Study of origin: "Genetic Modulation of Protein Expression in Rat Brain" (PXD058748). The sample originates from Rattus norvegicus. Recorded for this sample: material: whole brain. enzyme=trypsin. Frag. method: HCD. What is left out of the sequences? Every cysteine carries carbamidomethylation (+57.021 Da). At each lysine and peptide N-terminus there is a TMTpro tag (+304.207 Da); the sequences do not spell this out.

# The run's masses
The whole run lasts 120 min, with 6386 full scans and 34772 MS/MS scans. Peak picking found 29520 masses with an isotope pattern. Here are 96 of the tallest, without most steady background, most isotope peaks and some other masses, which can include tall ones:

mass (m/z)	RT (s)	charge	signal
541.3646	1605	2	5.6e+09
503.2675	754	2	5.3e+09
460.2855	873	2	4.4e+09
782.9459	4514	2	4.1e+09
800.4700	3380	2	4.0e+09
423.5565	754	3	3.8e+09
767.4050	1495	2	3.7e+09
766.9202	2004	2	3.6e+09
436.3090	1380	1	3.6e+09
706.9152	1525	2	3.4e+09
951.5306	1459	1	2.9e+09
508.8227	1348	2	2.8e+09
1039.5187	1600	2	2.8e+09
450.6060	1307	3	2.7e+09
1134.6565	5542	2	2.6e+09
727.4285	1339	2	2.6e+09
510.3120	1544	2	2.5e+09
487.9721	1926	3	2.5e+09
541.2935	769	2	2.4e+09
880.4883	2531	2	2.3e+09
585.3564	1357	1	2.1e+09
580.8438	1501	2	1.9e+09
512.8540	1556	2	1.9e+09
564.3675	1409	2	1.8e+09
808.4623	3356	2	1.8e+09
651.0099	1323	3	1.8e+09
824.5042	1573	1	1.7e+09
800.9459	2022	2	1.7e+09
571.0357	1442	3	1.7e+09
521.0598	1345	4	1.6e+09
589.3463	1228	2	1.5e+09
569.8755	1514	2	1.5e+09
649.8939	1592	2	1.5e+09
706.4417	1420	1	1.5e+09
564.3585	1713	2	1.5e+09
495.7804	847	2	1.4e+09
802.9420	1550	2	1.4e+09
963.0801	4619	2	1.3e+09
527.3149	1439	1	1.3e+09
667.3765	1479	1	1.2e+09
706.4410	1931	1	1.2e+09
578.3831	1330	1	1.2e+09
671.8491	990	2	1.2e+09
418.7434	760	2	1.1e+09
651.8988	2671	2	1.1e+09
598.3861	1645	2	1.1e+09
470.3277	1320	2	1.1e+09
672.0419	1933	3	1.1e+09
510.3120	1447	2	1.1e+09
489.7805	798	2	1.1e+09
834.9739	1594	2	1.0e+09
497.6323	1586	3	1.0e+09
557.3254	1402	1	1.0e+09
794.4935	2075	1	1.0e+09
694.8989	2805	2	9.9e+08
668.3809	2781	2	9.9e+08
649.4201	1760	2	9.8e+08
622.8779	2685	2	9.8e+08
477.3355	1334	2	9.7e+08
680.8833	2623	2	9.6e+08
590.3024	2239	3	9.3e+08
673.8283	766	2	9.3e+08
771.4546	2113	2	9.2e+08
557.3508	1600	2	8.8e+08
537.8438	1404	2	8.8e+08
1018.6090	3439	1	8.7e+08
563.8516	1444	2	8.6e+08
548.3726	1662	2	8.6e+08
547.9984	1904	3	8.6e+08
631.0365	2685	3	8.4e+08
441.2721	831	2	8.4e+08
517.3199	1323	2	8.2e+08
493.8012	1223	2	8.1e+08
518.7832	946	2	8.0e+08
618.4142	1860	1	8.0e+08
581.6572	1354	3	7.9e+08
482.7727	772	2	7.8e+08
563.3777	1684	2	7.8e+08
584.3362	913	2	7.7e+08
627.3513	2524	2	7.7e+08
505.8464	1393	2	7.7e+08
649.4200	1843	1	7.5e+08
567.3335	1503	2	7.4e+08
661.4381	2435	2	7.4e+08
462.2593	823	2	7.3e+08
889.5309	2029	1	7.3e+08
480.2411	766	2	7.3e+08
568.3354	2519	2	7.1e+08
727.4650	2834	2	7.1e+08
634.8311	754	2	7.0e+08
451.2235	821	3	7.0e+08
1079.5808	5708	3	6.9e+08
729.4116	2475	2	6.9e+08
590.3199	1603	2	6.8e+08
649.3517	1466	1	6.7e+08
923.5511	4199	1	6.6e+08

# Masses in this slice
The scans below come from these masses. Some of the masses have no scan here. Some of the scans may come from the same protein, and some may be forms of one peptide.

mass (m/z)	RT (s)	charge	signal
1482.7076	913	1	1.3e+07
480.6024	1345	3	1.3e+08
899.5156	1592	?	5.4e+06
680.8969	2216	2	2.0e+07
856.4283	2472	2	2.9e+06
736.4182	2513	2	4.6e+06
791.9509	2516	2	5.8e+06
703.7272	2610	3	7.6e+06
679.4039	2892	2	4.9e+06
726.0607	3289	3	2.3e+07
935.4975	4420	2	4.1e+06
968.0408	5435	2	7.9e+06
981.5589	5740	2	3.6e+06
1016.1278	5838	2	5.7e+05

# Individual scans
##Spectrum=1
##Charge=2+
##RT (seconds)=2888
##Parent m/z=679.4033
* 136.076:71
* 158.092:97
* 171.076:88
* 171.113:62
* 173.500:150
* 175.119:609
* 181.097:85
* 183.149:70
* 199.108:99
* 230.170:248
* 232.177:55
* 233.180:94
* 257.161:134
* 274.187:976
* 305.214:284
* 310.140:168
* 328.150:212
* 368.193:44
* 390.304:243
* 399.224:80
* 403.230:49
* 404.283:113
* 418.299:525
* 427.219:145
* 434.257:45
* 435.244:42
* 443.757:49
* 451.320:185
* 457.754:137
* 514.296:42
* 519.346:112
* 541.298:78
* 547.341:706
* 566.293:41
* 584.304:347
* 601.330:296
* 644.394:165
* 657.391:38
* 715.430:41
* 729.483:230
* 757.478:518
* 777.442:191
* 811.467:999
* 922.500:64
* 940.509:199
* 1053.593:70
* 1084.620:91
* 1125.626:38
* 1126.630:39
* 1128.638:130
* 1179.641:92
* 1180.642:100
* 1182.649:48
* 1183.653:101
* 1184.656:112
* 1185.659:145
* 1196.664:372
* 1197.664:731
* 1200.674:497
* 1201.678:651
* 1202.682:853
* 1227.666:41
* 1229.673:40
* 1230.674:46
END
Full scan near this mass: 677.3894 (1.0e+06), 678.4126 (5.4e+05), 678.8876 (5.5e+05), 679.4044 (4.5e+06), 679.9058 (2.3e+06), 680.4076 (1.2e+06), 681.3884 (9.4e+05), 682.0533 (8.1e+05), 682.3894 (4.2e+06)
First choice: LEPIPTEVR 99%
Annotated peaks: 158.092 -> y1-NH3, 171.113 -> int. PT-CO, 175.119 -> y1, 181.097 -> int. PT-H2O, 199.108 -> int. PT, 257.161 -> y2-NH3, 274.187 -> y2, 305.214 -> cleaved tag, 310.140 -> int. PTE-H2O, 328.150 -> int. PTE, 390.304 -> a1, 403.230 -> y3, 418.299 -> b1, 427.219 -> int. PTEV, 519.346 -> a2, 547.341 -> b2, 584.304 -> y5-NH3, 601.330 -> y5, 644.394 -> b3, 729.483 -> a4, 757.478 -> b4, 811.467 -> y7, 922.500 -> y8-H2O, 940.509 -> y8, 1084.620 -> b7

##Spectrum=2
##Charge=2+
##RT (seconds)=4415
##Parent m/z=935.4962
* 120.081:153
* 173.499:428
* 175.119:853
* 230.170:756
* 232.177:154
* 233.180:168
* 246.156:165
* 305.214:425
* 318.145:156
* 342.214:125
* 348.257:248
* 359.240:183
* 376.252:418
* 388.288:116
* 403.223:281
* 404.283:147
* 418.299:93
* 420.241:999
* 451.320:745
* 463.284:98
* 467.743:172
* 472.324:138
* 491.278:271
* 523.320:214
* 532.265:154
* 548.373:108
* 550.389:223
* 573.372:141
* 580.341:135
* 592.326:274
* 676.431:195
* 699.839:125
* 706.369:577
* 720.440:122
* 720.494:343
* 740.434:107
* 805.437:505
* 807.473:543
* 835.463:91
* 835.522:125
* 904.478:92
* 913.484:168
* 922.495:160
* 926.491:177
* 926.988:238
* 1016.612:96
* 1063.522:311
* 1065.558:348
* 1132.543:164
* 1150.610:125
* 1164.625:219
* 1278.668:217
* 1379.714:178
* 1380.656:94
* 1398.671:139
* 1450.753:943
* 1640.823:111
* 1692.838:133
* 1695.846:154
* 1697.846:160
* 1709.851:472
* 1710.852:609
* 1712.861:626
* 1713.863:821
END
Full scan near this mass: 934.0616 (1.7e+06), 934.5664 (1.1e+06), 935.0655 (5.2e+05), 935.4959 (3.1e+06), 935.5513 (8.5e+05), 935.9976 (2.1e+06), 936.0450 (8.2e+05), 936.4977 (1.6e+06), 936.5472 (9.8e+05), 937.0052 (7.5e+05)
First choice: DATNVEESFTILAR 99%
Annotated peaks: 120.081 -> immonium F, 175.119 -> y1, 246.156 -> y2, 305.214 -> cleaved tag, 342.214 -> y3-NH3, 359.240 -> y3, 420.241 -> b1, 463.284 -> a2, 472.324 -> y4, 491.278 -> b2, 573.372 -> y5, 592.326 -> b3, 706.369 -> b4, 720.440 -> y6, 805.437 -> b5, 807.473 -> y7, 926.491 -> prec-H2O²⁺, 926.988 -> prec-NH3²⁺, 1063.522 -> b7, 1065.558 -> y9, 1132.543 -> b8-H2O, 1164.625 -> y10, 1278.668 -> y11, 1379.714 -> y12, 1380.656 -> b10-H2O, 1398.671 -> b10, 1450.753 -> y13

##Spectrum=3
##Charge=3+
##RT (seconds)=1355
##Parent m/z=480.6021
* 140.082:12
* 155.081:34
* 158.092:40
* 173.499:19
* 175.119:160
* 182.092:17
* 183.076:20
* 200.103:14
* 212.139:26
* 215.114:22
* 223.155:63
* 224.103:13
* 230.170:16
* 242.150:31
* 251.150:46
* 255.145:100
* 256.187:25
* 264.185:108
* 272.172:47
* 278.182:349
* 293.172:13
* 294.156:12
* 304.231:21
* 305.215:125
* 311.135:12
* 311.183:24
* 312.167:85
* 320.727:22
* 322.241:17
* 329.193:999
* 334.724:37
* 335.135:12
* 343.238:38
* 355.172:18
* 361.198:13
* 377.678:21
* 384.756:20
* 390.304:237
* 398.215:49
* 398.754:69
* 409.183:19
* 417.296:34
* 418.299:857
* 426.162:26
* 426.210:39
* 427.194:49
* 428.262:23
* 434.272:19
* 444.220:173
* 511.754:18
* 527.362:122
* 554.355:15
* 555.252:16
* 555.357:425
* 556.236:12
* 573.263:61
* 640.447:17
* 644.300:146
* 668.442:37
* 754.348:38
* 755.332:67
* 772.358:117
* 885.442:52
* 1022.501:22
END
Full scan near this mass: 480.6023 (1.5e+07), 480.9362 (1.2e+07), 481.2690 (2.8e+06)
First choice: LAQHLEDGPR 95%
Annotated peaks: 155.081 -> int. GP, 158.092 -> y1-NH3, 175.119 -> y1, 200.103 -> int. AQ, 223.155 -> int. HL-CO, 251.150 -> int. HL, 255.145 -> y2-NH3, 272.172 -> y2, 305.215 -> cleaved tag, 311.183 -> y3-H2O, 312.167 -> y3-NH3, 329.193 -> y3, 390.304 -> a1, 418.299 -> b1, 426.210 -> y4-H2O, 427.194 -> y4-NH3, 434.272 -> b5²⁺, 444.220 -> y4, 511.754 -> y9²⁺, 555.252 -> y5-H2O, 556.236 -> y5-NH3, 573.263 -> y5, 1022.501 -> y9

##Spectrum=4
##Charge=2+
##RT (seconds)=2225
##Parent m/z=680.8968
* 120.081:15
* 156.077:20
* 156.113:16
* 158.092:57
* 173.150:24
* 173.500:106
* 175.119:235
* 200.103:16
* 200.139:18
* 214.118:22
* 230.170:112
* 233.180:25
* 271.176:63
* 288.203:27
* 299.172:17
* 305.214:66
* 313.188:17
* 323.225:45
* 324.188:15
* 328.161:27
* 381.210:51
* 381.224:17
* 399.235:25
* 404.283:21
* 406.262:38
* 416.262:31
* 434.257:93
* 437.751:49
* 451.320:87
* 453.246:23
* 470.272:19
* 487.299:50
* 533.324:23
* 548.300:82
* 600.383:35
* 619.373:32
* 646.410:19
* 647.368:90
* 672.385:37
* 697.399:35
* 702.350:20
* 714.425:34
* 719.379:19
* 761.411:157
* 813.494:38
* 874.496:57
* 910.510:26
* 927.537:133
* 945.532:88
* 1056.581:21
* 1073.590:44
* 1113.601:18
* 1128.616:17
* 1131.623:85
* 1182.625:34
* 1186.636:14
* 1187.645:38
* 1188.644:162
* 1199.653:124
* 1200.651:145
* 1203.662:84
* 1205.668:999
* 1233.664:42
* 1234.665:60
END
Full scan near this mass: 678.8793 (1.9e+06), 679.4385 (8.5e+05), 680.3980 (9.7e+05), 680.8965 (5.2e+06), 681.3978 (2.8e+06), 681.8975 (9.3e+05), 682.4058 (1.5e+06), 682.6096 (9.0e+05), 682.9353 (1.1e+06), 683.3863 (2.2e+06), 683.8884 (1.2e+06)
First choice: ENVNLAQIR 99%
Annotated peaks: 158.092 -> y1-NH3, 175.119 -> y1, 271.176 -> y2-NH3, 288.203 -> y2, 299.172 -> int. NLA, 305.214 -> cleaved tag, 313.188 -> int. LAQ, 328.161 -> int. NVN, 399.235 -> y3-NH3, 406.262 -> a1, 416.262 -> y3, 434.257 -> b1, 470.272 -> y4-NH3, 487.299 -> y4, 548.300 -> b2, 600.383 -> y5, 619.373 -> a3, 647.368 -> b3, 672.385 -> prec-NH3²⁺, 697.399 -> y6-NH3, 714.425 -> y6, 761.411 -> b4, 813.494 -> y7, 874.496 -> b5, 910.510 -> y8-NH3, 927.537 -> y8, 945.532 -> b6, 1073.590 -> b7

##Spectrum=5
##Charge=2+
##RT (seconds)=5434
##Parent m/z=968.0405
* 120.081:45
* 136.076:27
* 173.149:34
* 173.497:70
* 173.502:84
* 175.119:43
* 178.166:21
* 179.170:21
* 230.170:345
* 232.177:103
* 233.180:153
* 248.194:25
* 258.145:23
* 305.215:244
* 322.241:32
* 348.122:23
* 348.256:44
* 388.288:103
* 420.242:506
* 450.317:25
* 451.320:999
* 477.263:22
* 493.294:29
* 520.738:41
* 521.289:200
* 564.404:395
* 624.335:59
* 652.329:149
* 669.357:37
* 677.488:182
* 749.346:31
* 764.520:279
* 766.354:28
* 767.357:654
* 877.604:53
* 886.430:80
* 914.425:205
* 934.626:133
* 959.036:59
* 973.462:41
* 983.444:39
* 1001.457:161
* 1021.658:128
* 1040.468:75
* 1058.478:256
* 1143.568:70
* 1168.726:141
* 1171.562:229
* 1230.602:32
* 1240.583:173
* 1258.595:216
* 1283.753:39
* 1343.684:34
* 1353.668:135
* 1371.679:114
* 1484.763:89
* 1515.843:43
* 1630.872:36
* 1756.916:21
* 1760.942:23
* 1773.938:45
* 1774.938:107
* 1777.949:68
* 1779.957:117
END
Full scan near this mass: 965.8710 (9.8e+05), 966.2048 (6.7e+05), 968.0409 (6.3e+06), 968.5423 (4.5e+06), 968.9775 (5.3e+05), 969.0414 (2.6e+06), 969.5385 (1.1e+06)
First choice: DTMDFSGLSLIK 99%
Annotated peaks: 120.081 -> immonium F, 258.145 -> int. SGL, 305.215 -> cleaved tag, 348.122 -> int. TMD, 420.242 -> b1, 451.320 -> y1, 493.294 -> a2, 521.289 -> b2, 564.404 -> y2, 624.335 -> a3, 652.329 -> b3, 677.488 -> y3, 749.346 -> b4-H2O, 764.520 -> y4, 767.357 -> b4, 877.604 -> y5, 886.430 -> a5, 914.425 -> b5, 934.626 -> y6, 959.036 -> prec-H2O²⁺, 973.462 -> a6, 983.444 -> b6-H2O, 1001.457 -> b6, 1021.658 -> y7, 1040.468 -> b7-H2O, 1058.478 -> b7, 1143.568 -> a8, 1168.726 -> y8, 1171.562 -> b8, 1230.602 -> a9, 1240.583 -> b9-H2O, 1258.595 -> b9, 1283.753 -> y9, 1343.684 -> a10, 1353.668 -> b10-H2O, 1371.679 -> b10, 1484.763 -> b11, 1515.843 -> y11

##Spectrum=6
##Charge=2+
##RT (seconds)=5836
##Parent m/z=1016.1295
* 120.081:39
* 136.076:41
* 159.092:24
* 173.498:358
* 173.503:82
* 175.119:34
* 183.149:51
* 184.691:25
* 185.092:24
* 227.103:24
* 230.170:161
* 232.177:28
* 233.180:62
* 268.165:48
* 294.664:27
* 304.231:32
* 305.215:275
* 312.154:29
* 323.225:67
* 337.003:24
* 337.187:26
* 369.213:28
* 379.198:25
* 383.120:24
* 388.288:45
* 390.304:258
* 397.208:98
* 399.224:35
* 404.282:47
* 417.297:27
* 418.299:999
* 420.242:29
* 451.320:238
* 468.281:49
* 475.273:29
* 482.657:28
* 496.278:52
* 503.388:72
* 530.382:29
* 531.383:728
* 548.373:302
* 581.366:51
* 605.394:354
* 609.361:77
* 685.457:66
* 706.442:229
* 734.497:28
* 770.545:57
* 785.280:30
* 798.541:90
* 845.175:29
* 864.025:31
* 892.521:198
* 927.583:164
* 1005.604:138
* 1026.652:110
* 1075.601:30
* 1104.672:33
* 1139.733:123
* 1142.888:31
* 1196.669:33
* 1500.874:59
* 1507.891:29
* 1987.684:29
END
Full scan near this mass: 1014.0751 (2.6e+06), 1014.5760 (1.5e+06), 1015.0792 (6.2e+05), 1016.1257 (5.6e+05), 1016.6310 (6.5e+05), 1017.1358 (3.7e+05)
First choice: LLPGIEVLWTGPK 99%
Annotated peaks: 159.092 -> immonium W, 268.165 -> int. LPG, 305.215 -> cleaved tag, 390.304 -> a1, 397.208 -> int. PGIE, 399.224 -> int. GIEV, 418.299 -> b1, 451.320 -> y1, 496.278 -> int. PGIEV, 503.388 -> a2, 531.383 -> b2, 548.373 -> y2, 605.394 -> y3, 609.361 -> int. PGIEVL, 685.457 -> b4, 706.442 -> y4, 770.545 -> a5, 798.541 -> b5, 892.521 -> y5, 927.583 -> b6, 1005.604 -> y6, 1026.652 -> b7, 1104.672 -> y7, 1139.733 -> b8, 1500.874 -> y11

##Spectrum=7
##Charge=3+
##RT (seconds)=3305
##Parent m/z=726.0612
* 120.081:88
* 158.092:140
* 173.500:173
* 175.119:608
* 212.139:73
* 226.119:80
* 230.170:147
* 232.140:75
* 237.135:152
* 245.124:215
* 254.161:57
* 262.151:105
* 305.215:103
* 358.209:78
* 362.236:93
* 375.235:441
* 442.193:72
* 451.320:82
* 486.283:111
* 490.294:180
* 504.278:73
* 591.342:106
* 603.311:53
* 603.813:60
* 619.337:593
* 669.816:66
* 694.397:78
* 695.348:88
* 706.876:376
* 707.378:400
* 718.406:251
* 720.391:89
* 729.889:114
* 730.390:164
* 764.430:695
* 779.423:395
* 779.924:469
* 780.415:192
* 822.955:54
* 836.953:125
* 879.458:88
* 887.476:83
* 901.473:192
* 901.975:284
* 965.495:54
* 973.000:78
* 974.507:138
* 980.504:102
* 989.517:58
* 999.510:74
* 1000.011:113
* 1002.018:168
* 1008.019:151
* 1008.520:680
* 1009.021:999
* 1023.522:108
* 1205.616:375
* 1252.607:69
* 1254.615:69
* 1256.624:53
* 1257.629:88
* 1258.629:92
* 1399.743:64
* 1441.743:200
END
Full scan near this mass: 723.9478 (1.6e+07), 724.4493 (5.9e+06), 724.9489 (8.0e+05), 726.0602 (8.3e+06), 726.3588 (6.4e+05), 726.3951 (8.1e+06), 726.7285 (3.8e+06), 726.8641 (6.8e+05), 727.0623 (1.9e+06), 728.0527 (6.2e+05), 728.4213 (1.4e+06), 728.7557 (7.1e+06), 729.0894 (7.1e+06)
First choice: GQEVPRPQTDFLELSR 99%
Annotated peaks: 120.081 -> immonium F, 158.092 -> y1-NH3, 175.119 -> y1, 226.119 -> int. PQ, 245.124 -> y2-NH3, 254.161 -> int. PR, 262.151 -> y2, 305.215 -> cleaved tag, 358.209 -> y3-NH3, 362.236 -> b1, 375.235 -> y3, 442.193 -> int. PQTD, 486.283 -> b6²⁺, 490.294 -> b2, 504.278 -> y4, 591.342 -> a3, 603.311 -> y10²⁺, 603.813 -> y10²⁺ iso1, 619.337 -> b3, 695.348 -> int. PRPQTD, 706.876 -> b10²⁺, 707.378 -> b10²⁺ iso1, 718.406 -> b4, 720.391 -> prec-NH3³⁺, 729.889 -> y12²⁺, 730.390 -> y12²⁺ iso1, 764.430 -> y6, 779.423 -> y13²⁺, 779.924 -> y13²⁺ iso1, 780.415 -> b11²⁺, 836.953 -> b12²⁺, 879.458 -> y7, 901.473 -> b13²⁺, 901.975 -> b13²⁺ iso1, 980.504 -> y8, 1205.616 -> y10, 1441.743 -> y12-NH3

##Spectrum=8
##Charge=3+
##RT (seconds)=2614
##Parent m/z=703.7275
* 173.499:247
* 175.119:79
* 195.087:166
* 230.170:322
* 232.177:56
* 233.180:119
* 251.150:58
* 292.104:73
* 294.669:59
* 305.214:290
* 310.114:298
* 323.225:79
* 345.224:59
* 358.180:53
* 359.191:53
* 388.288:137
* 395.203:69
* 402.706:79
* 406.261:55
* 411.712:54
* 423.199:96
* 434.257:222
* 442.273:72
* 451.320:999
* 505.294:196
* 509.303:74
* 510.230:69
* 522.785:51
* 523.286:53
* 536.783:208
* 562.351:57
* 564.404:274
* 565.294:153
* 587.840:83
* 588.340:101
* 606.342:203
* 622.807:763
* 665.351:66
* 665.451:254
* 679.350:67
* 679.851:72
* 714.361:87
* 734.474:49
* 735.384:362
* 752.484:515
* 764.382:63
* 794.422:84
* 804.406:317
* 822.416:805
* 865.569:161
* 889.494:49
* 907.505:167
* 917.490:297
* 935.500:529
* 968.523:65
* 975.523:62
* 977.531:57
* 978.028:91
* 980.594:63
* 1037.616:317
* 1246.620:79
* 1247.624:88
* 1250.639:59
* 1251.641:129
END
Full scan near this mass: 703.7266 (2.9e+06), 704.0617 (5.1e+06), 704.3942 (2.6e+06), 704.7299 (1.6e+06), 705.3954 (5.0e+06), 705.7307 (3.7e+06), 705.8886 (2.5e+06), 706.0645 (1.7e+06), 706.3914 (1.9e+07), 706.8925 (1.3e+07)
First choice: EATESLHGDISTLK 99%
Annotated peaks: 195.087 -> int. HG, 251.150 -> int. LH, 305.214 -> cleaved tag, 310.114 -> int. HGD, 395.203 -> int. SLHG, 406.261 -> a1, 423.199 -> int. LHGD, 434.257 -> b1, 451.320 -> y1, 505.294 -> b2, 536.783 -> b7²⁺, 564.404 -> y2, 565.294 -> b8²⁺, 587.840 -> y8²⁺, 588.340 -> y8²⁺ iso1, 606.342 -> b3, 622.807 -> b9²⁺, 665.451 -> y3, 679.350 -> b10²⁺, 679.851 -> b10²⁺ iso1, 734.474 -> y4-H2O, 735.384 -> b4, 752.484 -> y4, 764.382 -> b12-H2O²⁺, 794.422 -> a5, 804.406 -> b5-H2O, 822.416 -> b5, 865.569 -> y5, 907.505 -> a6, 917.490 -> b6-H2O, 935.500 -> b6, 980.594 -> y6, 1037.616 -> y7

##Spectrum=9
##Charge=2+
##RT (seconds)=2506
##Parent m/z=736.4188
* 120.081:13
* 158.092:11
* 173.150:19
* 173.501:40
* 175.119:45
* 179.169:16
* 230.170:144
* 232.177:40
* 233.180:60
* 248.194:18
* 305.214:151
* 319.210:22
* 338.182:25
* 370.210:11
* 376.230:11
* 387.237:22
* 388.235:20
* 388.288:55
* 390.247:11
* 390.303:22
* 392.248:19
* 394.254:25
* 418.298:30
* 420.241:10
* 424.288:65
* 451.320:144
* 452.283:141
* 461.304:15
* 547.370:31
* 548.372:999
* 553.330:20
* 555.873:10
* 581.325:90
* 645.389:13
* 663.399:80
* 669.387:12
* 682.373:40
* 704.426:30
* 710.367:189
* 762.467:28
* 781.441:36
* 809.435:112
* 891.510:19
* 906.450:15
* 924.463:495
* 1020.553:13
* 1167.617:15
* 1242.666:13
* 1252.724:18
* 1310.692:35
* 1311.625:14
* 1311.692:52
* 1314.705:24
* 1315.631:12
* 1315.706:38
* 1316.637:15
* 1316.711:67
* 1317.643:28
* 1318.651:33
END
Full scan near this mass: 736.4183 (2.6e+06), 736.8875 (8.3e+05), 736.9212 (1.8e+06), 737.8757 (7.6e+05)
First choice: FEEVDPK 99%
Annotated peaks: 120.081 -> immonium F, 305.214 -> cleaved tag, 424.288 -> a1, 451.320 -> y1, 452.283 -> b1, 548.372 -> y2, 553.330 -> a2, 581.325 -> b2, 645.389 -> y3-H2O, 663.399 -> y3, 682.373 -> a3, 710.367 -> b3, 762.467 -> y4, 781.441 -> a4, 809.435 -> b4, 891.510 -> y5, 906.450 -> b5-H2O, 924.463 -> b5, 1020.553 -> y6

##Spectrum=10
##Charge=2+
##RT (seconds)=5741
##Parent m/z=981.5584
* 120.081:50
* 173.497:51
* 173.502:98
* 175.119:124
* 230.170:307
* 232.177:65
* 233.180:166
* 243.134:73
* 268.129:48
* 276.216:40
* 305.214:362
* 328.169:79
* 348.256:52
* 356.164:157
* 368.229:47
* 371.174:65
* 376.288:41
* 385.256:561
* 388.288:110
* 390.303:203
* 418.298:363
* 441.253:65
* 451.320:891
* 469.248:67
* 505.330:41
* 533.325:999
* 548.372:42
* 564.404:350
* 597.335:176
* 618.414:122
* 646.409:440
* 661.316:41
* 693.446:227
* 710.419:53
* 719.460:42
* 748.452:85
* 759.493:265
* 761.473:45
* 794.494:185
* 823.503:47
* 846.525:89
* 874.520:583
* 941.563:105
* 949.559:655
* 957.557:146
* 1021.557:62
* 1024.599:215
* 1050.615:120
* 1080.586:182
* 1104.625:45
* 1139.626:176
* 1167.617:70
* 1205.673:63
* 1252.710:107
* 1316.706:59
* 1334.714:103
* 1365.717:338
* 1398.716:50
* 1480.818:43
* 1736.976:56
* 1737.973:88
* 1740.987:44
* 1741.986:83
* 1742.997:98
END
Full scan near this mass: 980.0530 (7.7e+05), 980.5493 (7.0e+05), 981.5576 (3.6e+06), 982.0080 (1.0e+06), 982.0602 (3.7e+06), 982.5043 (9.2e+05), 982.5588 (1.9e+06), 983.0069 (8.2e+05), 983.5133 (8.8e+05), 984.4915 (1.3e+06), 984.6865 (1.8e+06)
First choice: LDILDM[Oxidation]FTEIK 99%
Annotated peaks: 120.081 -> immonium F, 243.134 -> int. EI, 305.214 -> cleaved tag, 390.303 -> a1, 418.298 -> b1, 451.320 -> y1, 505.330 -> a2, 533.325 -> b2, 564.404 -> y2, 618.414 -> a3, 646.409 -> b3, 693.446 -> y3, 759.493 -> b4, 794.494 -> y4, 846.525 -> a5, 874.520 -> b5, 941.563 -> y5, 949.559 -> prec-CH4SO²⁺, 957.557 -> b6-CH4SO, 1021.557 -> b6, 1024.599 -> y6-CH4SO, 1104.625 -> b7-CH4SO, 1139.626 -> y7-CH4SO, 1205.673 -> b8-CH4SO, 1252.710 -> y8-CH4SO, 1316.706 -> y8, 1334.714 -> b9-CH4SO, 1398.716 -> b9, 1480.818 -> y10-CH4SO

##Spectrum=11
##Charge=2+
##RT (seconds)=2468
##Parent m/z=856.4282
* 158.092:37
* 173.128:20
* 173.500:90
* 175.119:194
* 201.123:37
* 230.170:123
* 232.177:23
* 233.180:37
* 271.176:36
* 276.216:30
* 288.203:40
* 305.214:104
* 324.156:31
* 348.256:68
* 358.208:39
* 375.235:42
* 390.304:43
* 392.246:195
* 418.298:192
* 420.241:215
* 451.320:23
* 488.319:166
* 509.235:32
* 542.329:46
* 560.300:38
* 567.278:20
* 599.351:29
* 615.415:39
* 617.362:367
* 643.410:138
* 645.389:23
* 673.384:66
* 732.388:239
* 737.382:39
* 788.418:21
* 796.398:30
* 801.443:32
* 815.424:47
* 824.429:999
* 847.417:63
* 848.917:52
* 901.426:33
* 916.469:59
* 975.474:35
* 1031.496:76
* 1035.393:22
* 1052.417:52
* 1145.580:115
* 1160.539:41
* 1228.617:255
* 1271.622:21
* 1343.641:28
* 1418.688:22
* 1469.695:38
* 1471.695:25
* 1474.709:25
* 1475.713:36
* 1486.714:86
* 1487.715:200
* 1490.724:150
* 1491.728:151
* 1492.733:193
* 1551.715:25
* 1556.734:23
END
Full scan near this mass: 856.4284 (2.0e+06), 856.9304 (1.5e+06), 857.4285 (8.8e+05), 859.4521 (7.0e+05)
First choice: DM[Oxidation]GIQDDELSLR 99%
Annotated peaks: 158.092 -> y1-NH3, 175.119 -> y1, 271.176 -> y2-NH3, 288.203 -> y2, 305.214 -> cleaved tag, 358.208 -> y3-NH3, 375.235 -> y3, 392.246 -> a1, 420.241 -> b1, 488.319 -> y4, 560.300 -> b3-CH4SO, 567.278 -> b2, 599.351 -> y5-H2O, 617.362 -> y5, 673.384 -> b4-CH4SO, 732.388 -> y6, 737.382 -> b4, 801.443 -> b5-CH4SO, 824.429 -> prec-CH4SO²⁺, 847.417 -> y7, 916.469 -> b6-CH4SO, 975.474 -> y8, 1031.496 -> b7-CH4SO, 1145.580 -> y10, 1160.539 -> b8-CH4SO, 1228.617 -> y11-CH4SO

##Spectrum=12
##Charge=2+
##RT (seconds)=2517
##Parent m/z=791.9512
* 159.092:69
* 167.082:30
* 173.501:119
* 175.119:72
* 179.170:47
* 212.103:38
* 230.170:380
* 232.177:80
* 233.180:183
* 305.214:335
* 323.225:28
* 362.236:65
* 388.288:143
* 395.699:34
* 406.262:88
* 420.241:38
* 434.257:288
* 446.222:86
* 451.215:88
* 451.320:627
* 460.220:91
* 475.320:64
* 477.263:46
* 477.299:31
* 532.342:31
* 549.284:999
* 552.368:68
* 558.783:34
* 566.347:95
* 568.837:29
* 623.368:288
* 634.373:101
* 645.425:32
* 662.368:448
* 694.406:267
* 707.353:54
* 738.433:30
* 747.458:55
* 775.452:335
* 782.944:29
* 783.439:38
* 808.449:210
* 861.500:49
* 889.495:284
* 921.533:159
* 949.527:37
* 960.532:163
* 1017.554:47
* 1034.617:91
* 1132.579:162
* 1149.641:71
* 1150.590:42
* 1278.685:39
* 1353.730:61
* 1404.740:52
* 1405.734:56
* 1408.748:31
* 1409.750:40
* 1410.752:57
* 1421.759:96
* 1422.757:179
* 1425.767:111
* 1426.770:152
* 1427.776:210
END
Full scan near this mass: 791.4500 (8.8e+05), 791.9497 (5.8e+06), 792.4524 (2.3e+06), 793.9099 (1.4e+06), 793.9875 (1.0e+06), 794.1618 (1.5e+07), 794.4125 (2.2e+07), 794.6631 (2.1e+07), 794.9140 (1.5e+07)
First choice: EDILNAGDK 99%
Annotated peaks: 305.214 -> cleaved tag, 406.262 -> a1, 434.257 -> b1, 451.320 -> y1, 549.284 -> b2, 566.347 -> y2, 623.368 -> y3, 634.373 -> a3, 662.368 -> b3, 694.406 -> y4, 747.458 -> a4, 775.452 -> b4, 782.944 -> prec-H2O²⁺, 783.439 -> prec-NH3²⁺, 808.449 -> y5, 861.500 -> a5, 889.495 -> b5, 921.533 -> y6, 960.532 -> b6, 1017.554 -> b7, 1034.617 -> y7, 1132.579 -> b8, 1149.641 -> y8

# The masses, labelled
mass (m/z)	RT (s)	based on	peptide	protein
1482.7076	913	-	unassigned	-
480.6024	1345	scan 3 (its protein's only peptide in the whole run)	LAQHLEDGPR	Insyn2b (rests on one peptide)
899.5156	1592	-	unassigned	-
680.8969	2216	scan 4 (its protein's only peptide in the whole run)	ENVNLAQIR	Arcn1 (rests on one peptide)
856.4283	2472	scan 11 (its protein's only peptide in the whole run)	DM[Oxidation]GIQDDELSLR	Ubl7 (rests on one peptide)
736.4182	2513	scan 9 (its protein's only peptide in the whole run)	FEEVDPK	Ndn (rests on one peptide)
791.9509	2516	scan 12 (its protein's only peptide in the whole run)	EDILNAGDK	Nsmce4a (rests on one peptide)
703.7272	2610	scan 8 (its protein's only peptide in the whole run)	EATESLHGDISTLK	Nup214 (rests on one peptide)
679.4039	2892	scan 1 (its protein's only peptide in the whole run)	LEPIPTEVR	Abca1 (rests on one peptide)
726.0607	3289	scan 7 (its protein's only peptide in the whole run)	GQEVPRPQTDFLELSR	P2rx7 (rests on one peptide)
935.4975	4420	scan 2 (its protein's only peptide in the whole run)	DATNVEESFTILAR	Rab39a (rests on one peptide)
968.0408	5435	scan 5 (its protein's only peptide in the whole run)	DTMDFSGLSLIK	Hip1r (rests on one peptide)
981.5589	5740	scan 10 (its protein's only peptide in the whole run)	LDILDM[Oxidation]FTEIK	Adss2 (rests on one peptide)
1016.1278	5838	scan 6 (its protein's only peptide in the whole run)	LLPGIEVLWTGPK	Oga (rests on one peptide)